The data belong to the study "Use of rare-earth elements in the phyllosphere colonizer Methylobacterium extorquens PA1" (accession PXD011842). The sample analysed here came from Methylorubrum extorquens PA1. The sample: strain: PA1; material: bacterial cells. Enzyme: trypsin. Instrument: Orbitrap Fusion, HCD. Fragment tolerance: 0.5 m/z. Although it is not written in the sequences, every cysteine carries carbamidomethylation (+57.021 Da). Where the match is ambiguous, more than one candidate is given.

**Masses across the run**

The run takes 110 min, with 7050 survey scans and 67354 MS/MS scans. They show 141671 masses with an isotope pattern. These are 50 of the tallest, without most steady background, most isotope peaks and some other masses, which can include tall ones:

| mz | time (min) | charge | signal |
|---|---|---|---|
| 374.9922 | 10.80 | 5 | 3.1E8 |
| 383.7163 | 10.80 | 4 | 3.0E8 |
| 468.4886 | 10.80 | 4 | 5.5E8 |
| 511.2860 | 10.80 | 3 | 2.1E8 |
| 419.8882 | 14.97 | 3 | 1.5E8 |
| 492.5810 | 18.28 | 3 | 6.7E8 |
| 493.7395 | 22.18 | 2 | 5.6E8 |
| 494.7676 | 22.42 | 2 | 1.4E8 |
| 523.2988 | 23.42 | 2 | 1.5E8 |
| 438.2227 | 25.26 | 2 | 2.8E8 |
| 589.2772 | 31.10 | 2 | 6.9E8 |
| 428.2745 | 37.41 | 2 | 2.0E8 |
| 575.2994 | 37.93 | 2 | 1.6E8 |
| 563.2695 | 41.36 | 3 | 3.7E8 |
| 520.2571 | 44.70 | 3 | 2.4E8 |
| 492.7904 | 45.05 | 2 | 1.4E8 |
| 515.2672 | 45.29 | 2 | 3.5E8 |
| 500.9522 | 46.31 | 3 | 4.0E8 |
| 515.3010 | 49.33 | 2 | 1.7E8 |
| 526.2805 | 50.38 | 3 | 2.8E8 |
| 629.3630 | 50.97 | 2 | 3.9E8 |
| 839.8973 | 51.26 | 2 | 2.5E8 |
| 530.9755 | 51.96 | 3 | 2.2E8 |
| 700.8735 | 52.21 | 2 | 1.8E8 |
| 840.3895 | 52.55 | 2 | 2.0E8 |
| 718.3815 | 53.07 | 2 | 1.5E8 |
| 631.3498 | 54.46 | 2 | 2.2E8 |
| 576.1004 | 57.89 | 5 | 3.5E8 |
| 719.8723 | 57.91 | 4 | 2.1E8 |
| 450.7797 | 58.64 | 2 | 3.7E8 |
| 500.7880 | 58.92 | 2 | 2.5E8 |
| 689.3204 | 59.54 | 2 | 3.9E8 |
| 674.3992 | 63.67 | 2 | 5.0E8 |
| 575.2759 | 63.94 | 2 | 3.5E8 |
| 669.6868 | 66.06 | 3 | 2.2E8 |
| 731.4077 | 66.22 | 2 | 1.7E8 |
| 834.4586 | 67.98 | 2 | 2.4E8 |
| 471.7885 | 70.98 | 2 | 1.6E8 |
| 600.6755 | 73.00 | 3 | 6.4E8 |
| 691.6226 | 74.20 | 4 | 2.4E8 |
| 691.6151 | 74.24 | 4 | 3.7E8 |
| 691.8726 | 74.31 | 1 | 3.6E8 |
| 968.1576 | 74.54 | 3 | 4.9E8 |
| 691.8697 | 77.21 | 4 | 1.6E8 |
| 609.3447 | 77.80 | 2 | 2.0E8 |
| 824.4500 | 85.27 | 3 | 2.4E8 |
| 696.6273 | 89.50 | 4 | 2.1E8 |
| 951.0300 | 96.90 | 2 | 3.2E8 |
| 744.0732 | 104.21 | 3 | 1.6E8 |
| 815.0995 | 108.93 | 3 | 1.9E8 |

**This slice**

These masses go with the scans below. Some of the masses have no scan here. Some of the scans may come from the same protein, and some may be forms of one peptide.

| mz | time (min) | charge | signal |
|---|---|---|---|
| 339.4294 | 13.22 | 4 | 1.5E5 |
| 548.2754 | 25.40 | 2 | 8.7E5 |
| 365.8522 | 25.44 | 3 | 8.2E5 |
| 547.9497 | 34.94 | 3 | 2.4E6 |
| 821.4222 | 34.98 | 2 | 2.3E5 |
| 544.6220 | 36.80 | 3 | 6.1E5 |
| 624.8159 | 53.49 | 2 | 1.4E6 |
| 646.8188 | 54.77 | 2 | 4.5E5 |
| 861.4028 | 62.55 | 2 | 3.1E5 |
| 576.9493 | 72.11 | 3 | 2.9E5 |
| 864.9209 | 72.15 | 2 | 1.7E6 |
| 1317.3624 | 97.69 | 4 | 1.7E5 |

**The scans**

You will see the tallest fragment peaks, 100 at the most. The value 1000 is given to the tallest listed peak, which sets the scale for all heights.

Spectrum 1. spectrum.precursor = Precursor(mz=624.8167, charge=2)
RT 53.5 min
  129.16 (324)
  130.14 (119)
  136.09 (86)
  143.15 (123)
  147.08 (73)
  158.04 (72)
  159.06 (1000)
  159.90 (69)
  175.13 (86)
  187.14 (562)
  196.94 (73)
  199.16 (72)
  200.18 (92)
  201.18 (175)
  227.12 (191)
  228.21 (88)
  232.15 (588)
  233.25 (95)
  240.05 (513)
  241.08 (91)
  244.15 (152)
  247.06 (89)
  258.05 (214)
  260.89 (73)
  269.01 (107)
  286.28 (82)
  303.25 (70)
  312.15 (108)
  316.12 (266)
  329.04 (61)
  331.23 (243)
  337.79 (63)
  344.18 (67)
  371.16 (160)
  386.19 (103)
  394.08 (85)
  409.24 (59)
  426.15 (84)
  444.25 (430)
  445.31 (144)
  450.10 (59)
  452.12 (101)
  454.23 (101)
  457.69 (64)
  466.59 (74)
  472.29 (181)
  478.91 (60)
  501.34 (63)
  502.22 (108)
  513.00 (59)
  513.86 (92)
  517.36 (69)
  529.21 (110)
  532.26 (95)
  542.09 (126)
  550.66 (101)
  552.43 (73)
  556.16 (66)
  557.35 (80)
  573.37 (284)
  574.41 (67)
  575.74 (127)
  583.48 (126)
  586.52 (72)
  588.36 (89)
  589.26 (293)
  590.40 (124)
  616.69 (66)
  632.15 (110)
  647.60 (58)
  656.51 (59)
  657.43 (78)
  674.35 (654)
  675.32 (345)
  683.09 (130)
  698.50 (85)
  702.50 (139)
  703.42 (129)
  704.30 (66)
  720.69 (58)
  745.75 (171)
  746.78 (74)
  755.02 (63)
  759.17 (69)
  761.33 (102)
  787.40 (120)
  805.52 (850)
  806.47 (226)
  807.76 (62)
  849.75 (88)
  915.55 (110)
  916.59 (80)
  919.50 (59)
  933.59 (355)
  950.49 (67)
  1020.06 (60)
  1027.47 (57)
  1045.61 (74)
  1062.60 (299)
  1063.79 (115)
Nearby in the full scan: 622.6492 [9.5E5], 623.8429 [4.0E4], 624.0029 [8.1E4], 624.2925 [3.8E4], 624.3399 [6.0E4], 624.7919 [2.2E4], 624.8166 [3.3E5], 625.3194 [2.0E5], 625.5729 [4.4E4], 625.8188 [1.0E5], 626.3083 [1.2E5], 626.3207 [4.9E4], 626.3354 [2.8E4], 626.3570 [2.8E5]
Candidate sequences:
  SVEQMTELVGR (99%)
Assigned peaks: a2 at 159.06, y7 at 805.52, y6 at 674.35, y2 at 232.15, b2 at 187.14, b4 or y4 at 444.25, y8 at 933.59, y6 M+1 at 675.32, y9 at 1062.60, y5 at 573.37, b3 at 316.12, y3 at 331.23, y7 M+1 at 806.47, b7-H2O or y7-H2O at 787.40, y9 M+1 at 1063.79, y8-H2O at 915.55, y1 at 175.13, b4-H2O at 426.15, b5-H2O at 557.35, y6-NH3 at 657.43, y9-NH3 at 1045.61, y1-NH3 at 158.04, y5 M+1 at 574.41, y6(2+) at 337.79, y6-H2O at 656.51

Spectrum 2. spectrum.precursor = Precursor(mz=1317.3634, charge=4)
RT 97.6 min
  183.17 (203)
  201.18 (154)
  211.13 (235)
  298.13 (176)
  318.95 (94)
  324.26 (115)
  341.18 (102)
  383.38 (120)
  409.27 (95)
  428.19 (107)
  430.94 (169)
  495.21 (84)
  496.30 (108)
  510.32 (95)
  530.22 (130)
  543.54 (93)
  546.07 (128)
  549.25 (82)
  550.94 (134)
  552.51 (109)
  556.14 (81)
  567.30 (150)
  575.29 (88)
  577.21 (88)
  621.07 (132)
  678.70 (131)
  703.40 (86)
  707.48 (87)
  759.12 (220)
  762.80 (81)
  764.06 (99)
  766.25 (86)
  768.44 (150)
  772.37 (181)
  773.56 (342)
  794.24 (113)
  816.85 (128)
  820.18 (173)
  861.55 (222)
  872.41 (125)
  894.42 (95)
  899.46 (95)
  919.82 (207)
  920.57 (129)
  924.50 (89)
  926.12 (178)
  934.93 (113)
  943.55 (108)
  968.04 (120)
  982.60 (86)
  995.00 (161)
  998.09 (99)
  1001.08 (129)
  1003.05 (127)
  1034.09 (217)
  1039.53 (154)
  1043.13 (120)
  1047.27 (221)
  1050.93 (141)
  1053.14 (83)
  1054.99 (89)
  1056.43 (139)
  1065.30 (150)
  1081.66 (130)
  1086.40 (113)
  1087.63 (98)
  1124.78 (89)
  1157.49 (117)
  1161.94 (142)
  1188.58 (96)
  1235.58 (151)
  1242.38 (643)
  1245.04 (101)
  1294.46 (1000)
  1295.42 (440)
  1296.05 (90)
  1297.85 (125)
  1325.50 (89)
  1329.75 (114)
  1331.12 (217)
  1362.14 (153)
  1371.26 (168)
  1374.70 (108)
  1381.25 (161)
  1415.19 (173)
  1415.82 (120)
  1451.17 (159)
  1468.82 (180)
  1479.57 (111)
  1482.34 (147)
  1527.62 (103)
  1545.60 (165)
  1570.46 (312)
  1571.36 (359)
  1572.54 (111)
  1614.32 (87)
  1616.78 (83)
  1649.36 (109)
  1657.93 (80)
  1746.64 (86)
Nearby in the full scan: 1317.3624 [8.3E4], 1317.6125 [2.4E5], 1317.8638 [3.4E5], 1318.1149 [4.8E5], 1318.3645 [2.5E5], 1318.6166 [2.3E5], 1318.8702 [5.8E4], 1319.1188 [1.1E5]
Candidate sequences: no reliable match

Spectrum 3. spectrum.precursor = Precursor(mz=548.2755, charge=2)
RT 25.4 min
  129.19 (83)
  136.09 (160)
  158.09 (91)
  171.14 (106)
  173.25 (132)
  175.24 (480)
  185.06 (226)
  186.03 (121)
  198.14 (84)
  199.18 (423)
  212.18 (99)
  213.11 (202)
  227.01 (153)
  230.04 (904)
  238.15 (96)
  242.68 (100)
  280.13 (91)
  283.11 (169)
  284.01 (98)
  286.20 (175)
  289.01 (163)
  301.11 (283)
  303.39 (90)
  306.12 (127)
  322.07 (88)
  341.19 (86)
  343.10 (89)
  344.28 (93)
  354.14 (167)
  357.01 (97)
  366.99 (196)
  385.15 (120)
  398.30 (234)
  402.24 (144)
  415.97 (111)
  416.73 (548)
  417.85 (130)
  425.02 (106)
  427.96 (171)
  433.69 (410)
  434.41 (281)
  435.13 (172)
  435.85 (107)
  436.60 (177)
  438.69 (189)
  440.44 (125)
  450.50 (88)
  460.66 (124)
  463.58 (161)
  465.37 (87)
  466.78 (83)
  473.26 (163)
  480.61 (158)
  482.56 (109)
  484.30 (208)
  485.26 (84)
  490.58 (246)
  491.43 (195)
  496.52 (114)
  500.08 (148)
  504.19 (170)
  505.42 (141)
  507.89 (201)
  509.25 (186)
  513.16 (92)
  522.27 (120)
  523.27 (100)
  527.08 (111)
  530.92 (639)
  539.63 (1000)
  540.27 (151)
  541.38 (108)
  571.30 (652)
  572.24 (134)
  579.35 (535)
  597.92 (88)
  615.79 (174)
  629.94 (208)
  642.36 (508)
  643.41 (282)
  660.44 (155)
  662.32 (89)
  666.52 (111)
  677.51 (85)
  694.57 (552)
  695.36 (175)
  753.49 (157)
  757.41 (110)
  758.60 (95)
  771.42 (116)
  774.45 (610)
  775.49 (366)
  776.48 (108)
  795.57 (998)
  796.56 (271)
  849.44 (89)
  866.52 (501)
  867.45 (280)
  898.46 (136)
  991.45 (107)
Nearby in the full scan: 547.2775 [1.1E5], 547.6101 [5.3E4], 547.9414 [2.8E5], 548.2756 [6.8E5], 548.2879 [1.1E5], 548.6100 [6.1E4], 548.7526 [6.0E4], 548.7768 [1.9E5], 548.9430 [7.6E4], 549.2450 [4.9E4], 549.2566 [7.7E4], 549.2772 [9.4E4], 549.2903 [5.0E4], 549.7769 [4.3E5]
Candidate sequences:
  DNATDYIKR (99%)
Assigned peaks: parent-H2O(2+) at 539.63, y6 at 795.57, b2 at 230.04, y5 at 694.57, y4 at 579.35, y7 at 866.52, y1 at 175.24, y7(2+) at 433.69, b3 at 301.11, y7 M+1 at 867.45, y6 M+1 at 796.56, y3-H2O or y6(2+) at 398.30, b2-NH3 at 213.11, b3-H2O at 283.11, imm. Y at 136.09, b4 at 402.24, b2-H2O at 212.18, y2 at 303.39, b6-H2O at 662.32

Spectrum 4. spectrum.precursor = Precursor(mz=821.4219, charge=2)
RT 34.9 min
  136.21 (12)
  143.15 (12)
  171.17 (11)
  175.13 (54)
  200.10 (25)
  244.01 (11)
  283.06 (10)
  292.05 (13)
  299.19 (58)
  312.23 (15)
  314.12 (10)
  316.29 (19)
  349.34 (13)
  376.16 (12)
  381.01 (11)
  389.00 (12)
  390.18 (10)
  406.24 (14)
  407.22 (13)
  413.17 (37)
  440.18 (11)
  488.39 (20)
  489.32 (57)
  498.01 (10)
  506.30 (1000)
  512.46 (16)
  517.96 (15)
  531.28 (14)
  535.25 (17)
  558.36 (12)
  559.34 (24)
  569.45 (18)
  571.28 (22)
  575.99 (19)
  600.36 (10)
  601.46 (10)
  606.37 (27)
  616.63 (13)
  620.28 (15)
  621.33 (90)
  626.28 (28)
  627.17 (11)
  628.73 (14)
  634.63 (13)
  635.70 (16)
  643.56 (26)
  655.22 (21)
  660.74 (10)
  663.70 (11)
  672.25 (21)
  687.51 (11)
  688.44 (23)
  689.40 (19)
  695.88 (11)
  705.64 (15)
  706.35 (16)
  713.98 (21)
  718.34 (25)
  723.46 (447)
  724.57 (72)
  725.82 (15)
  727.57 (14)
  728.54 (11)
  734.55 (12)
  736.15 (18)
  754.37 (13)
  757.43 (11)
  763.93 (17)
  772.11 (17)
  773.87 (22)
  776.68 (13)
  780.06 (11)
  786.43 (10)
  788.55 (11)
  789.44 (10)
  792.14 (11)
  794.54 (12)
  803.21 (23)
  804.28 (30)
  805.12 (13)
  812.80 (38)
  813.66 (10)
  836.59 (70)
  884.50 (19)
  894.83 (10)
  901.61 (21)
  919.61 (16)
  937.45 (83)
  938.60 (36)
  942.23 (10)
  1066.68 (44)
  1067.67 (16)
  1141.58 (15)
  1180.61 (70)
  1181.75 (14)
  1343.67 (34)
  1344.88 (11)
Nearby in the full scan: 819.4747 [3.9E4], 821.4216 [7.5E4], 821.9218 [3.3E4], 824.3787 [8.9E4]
Candidate sequences:
  VAQYNETLPGGVTHR (99%)
Assigned peaks: y7 at 723.46, y9 at 937.45, y7 M+1 at 724.57, y11 at 1180.61, y8 at 836.59, b3 at 299.19, y1 at 175.13, y10 at 1066.68, y3 at 413.17, y9 M+1 at 938.60, y12 at 1343.67, y6 at 626.28, b5-NH3 at 559.34, b6-NH3 at 688.44, y12(2+) at 672.25, b8-H2O at 901.61, y10 M+1 at 1067.67, y11 M+1 at 1181.75, y6 M+1 at 627.17

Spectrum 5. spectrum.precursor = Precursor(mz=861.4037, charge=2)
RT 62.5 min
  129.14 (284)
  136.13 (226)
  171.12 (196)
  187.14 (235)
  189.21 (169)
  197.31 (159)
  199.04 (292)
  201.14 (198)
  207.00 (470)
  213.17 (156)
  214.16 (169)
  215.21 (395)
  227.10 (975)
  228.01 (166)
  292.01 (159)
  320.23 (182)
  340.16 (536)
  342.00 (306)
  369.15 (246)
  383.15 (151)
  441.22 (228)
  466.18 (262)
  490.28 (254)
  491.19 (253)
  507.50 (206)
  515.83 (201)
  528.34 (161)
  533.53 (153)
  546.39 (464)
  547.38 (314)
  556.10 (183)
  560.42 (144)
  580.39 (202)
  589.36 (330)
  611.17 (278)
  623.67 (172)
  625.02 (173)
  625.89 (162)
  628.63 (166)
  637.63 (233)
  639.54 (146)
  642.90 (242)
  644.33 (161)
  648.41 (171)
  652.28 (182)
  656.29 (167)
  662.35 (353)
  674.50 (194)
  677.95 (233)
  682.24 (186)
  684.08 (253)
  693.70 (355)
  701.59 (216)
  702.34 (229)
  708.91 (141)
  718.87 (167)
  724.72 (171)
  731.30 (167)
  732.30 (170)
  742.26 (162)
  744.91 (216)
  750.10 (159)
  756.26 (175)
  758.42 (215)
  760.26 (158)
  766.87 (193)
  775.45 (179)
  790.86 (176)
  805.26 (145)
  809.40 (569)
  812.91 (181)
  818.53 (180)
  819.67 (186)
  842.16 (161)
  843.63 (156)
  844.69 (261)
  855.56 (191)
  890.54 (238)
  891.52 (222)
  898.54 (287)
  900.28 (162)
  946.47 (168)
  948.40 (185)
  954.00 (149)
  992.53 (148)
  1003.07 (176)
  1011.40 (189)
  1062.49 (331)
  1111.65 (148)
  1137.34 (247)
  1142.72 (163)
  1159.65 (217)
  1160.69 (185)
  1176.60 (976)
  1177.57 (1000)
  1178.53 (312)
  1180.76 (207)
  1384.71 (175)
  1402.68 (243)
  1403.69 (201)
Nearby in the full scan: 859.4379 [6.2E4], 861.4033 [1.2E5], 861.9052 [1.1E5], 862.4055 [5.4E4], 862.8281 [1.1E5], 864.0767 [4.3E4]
Candidate sequences:
  RYGIGDLDGNDPELTS (99%)
Assigned peaks: b11 at 1176.60, y2 at 207.00, y5 at 546.39, b6 at 662.35, a1 at 129.14, b4 at 490.28, y14 or b13 at 1402.68, b8 at 890.54, imm. Y at 136.13, b7-NH3 at 758.42, y3 or b2 at 320.23, b7 or y7 at 775.45, y14-H2O or b13-H2O at 1384.71, y5-H2O at 528.34, b6-H2O at 644.33

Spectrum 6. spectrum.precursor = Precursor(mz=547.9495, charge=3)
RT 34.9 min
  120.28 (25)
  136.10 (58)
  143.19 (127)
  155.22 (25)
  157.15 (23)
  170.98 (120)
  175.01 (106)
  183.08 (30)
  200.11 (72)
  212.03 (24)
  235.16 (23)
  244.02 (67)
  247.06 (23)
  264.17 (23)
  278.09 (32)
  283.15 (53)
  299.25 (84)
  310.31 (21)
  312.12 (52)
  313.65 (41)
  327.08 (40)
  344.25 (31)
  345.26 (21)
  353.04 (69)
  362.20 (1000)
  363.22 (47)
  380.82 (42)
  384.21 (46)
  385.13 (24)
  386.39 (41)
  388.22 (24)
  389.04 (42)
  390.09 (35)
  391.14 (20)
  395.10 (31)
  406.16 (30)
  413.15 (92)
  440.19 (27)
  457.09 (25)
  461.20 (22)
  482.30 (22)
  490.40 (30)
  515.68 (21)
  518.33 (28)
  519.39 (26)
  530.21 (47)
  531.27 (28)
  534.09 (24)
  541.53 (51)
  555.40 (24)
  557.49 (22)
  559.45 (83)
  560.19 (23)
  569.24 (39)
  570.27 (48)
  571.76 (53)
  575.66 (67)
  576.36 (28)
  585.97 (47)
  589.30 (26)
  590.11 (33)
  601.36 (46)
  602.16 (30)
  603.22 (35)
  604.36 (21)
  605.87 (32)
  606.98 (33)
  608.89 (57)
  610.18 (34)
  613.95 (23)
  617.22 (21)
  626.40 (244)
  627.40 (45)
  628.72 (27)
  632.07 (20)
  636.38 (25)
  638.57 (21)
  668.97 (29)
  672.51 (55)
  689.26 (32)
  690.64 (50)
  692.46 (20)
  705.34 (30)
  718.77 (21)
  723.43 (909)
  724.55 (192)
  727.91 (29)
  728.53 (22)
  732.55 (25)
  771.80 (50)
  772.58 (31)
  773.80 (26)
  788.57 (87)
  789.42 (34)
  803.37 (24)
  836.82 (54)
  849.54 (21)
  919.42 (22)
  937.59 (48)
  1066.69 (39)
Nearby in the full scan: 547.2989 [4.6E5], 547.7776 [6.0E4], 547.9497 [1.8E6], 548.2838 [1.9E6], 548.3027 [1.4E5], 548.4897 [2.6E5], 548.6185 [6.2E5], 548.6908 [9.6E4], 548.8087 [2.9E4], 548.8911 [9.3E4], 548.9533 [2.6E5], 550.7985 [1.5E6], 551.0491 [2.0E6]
The same neutral mass as scan 4, at another charge and at about the same time. The peaks in common include that scan's b3, y1, y3, y6, y7, y9 and y10.
Candidate sequences:
  VAQYNETLPGGVTHR (99%)
Assigned peaks: y7(2+) at 362.20, y7 at 723.43, y6 at 626.40, y7 M+1 at 724.55, a2 at 143.19, b2 at 170.98, y1 at 175.01, y3 at 413.15, b3 at 299.25, imm. Y at 136.10, y2 at 312.12, y9 at 937.59, y6 M+1 at 627.40, y5 at 569.24, y10 at 1066.69, b5 at 576.36, b8 at 919.42

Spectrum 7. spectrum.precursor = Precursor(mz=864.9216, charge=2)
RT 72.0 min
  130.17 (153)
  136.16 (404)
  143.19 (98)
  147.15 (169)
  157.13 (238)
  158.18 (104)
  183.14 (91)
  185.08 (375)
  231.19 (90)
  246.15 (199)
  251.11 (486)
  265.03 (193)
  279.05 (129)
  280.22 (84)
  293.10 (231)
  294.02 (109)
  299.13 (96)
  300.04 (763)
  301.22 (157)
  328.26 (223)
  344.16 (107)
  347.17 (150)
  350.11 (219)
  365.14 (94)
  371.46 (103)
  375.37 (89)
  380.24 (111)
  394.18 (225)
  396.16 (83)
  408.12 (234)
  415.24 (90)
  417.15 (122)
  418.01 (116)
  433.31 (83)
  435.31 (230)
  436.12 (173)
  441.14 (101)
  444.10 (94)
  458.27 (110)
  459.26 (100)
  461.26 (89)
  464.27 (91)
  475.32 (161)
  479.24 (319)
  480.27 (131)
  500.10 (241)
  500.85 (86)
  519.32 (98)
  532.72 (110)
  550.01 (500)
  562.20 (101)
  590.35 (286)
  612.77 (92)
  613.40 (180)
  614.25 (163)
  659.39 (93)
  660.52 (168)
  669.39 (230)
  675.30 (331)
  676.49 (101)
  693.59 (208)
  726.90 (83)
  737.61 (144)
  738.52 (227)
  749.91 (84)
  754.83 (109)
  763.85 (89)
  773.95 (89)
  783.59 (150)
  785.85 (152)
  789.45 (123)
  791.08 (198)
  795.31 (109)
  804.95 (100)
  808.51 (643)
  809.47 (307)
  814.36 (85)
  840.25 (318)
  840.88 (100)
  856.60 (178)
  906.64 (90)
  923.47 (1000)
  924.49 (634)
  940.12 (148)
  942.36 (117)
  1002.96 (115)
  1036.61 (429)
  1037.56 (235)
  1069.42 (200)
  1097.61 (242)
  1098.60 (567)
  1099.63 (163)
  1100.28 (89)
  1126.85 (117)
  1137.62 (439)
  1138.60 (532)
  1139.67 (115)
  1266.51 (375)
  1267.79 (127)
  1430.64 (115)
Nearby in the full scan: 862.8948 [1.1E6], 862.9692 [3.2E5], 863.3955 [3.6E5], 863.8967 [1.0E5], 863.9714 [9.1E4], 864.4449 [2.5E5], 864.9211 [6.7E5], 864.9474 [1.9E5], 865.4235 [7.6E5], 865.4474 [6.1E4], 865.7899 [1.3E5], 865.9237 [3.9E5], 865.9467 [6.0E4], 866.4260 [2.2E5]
Candidate sequences:
  IADYETLDAFDQTVK (99%)
Assigned peaks: y8 at 923.47, b3 at 300.04, y7 at 808.51, y8 M+1 at 924.49, y10 at 1137.62, y9 at 1036.61, imm. Y at 136.16, y11 at 1266.51, b2 at 185.08, b6-H2O at 675.30, y7 M+1 at 809.47, y5 at 590.35, a2 at 157.13, y9 M+1 at 1037.56, a4 at 435.31, y2 at 246.15, y1 at 147.15, y4 at 475.32, y3 at 347.17, y6 at 737.61, y4-NH3 at 458.27, b6-H2O M+1 at 676.49

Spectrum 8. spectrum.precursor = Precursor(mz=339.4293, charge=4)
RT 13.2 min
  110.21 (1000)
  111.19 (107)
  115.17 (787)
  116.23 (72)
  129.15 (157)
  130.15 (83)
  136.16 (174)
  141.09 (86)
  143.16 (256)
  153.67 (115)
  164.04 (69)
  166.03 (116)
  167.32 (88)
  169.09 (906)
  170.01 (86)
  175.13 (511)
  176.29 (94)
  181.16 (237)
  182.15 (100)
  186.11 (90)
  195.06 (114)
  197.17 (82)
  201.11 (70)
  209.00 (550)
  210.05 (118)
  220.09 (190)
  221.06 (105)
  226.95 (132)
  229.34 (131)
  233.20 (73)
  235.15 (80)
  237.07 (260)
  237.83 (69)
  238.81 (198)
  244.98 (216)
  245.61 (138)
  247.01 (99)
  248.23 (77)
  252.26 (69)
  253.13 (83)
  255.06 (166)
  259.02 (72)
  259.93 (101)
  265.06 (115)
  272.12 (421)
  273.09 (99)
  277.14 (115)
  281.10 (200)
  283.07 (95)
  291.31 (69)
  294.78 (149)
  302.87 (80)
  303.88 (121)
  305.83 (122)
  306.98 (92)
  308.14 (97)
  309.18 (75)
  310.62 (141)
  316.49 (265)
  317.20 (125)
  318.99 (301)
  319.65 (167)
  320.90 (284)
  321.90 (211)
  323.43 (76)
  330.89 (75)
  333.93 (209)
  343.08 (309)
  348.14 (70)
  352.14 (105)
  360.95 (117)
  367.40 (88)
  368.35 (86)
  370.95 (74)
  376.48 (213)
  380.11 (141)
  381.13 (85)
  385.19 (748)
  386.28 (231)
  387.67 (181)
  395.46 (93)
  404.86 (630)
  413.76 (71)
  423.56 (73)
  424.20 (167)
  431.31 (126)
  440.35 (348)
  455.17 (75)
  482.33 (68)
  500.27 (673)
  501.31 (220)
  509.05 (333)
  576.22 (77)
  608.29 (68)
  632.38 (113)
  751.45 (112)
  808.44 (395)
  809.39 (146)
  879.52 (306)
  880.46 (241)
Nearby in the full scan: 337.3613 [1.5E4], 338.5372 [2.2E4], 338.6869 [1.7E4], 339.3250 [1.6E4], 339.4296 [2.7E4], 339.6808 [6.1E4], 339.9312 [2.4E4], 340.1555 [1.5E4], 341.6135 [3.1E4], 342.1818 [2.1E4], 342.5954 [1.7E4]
Candidate sequences:
  AAPVHAGGGHDLPR (99%)
Assigned peaks: imm. H at 110.21, a2 at 115.17, y3 at 385.19, y4 at 500.27, y8(2+) at 404.86, y1 at 175.13, y2 at 272.12, y8 at 808.44, y9(2+) at 440.35, y10(2+) at 509.05, y9 at 879.52, b2 at 143.16, y3 M+1 at 386.28, y4 M+1 at 501.31, y7(2+) at 376.48, b5(2+) at 238.81, y8 M+1 at 809.39, y7 at 751.45, b7(2+) at 302.87, y4-H2O at 482.33

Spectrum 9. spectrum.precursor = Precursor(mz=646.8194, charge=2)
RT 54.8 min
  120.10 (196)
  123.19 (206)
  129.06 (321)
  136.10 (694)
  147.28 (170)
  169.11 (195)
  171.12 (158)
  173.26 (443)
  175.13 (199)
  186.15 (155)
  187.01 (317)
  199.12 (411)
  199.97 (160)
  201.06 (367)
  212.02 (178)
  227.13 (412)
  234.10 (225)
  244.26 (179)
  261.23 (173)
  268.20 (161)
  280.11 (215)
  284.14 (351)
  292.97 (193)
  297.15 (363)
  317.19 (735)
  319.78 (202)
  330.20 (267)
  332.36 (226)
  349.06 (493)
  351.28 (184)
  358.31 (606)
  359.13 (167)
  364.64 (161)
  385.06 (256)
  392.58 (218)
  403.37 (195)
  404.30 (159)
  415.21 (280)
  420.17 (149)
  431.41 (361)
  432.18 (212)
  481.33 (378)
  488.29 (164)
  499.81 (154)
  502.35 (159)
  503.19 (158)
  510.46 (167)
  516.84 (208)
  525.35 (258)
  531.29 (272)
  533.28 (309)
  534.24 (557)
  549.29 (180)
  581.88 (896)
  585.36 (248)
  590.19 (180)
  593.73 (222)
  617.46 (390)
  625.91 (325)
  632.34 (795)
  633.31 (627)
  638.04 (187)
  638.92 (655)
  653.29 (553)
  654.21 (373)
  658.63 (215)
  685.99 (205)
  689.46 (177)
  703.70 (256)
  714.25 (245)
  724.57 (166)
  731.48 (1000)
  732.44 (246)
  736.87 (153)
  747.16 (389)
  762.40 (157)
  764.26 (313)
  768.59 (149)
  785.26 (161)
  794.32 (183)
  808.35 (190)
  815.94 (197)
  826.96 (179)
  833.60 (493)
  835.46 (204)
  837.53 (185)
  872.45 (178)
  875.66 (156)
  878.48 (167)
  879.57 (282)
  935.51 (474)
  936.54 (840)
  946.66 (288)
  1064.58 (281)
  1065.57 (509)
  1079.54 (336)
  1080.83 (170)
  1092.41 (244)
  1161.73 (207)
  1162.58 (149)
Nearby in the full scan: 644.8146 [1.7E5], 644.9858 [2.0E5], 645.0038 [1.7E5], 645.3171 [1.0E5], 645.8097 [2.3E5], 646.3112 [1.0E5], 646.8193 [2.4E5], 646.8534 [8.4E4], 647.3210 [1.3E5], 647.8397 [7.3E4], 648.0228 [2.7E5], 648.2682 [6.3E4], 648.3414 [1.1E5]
Candidate sequences:
  MPEGFVVTDAAR (99%)
Assigned peaks: y7 at 731.48, y6 at 632.34, y3 at 317.19, a5 at 534.24, y9 at 935.51, a2 at 201.06, y5 at 533.28, y10 at 1064.58, b4 at 415.21, a3 at 330.20, y7 M+1 at 732.44, y11 at 1161.73, y1 at 175.13, imm. F at 120.10, parent-H2O(2+) at 638.04, y8 at 878.48, y11 M+1 at 1162.58

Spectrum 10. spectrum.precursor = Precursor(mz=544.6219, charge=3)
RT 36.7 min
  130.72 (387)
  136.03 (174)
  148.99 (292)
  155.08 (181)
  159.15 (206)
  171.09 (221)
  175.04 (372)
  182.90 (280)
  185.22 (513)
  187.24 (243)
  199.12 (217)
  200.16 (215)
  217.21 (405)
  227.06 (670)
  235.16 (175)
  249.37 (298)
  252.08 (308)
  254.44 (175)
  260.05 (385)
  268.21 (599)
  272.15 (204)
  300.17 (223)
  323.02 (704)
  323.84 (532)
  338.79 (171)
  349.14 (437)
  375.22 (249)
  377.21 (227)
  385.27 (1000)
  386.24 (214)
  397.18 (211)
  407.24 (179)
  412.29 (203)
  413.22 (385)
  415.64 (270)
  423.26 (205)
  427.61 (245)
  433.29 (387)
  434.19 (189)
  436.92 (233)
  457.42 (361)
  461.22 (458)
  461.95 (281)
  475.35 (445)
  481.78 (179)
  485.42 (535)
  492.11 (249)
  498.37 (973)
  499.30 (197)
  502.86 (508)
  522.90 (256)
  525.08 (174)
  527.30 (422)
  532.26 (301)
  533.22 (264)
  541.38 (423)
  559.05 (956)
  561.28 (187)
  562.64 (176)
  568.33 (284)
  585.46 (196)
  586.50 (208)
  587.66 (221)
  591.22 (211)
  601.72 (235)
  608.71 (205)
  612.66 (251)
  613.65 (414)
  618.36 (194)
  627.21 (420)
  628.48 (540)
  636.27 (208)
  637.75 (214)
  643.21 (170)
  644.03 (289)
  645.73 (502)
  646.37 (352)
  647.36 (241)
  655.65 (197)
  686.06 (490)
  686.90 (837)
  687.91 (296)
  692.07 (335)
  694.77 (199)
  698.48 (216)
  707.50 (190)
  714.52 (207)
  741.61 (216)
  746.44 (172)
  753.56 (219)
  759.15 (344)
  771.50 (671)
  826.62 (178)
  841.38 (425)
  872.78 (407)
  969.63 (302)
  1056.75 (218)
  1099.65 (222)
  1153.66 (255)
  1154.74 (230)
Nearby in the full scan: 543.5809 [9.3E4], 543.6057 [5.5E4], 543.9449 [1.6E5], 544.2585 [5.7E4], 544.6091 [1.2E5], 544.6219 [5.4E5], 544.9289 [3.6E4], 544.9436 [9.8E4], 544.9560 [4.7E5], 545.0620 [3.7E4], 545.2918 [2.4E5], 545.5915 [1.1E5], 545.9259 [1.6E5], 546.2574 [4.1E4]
Candidate sequences:
  QVNHPSPTGTDLPIR (99%)
Assigned peaks: y3 at 385.27, y4 at 498.37, y7 at 771.50, y9(2+) at 485.42, y12(2+) at 645.73, y1 at 175.04, y9 at 969.63, y11 at 1153.66, y8(2+) at 436.92, y11 M+1 at 1154.74, y10 at 1056.75, y6 at 714.52, y4 M+1 at 499.30

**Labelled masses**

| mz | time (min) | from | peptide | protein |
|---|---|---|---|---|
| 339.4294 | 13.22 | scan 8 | AAPVHAGGGHDLPR | ppsR |
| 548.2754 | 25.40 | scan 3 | DNATDYIKR | lepB |
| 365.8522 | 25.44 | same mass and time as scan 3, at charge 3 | DNATDYIKR | lepB |
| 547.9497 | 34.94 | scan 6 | VAQYNETLPGGVTHR | lepB |
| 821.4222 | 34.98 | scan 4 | VAQYNETLPGGVTHR | lepB |
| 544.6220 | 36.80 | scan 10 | QVNHPSPTGTDLPIR | ppsR |
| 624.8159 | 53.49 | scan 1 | SVEQMTELVGR | ppsR |
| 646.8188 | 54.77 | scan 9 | MPEGFVVTDAAR | ppsR |
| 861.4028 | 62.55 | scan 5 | RYGIGDLDGNDPELTS | ppsR |
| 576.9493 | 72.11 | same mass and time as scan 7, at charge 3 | IADYETLDAFDQTVK | lepB |
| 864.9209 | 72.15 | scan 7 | IADYETLDAFDQTVK | lepB |
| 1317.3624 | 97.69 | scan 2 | not assigned | - |

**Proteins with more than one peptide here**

- Scans 1, 5, 8, 9 and 10: 5 peptides of Transcriptional regulator PpsR (ppsR, A0A1S1P639, Methylorubrum extorquens). These scans cover residues 103-117, 293-304, 397-421 and 471-486 of its 486 residues.
- Scans 3, 4, 6 and 7: 3 peptides of Signal peptidase I (lepB, A0AAX3WNU3, Methylorubrum extorquens). These scans cover residues 115-123 and 151-180 of its 268 residues.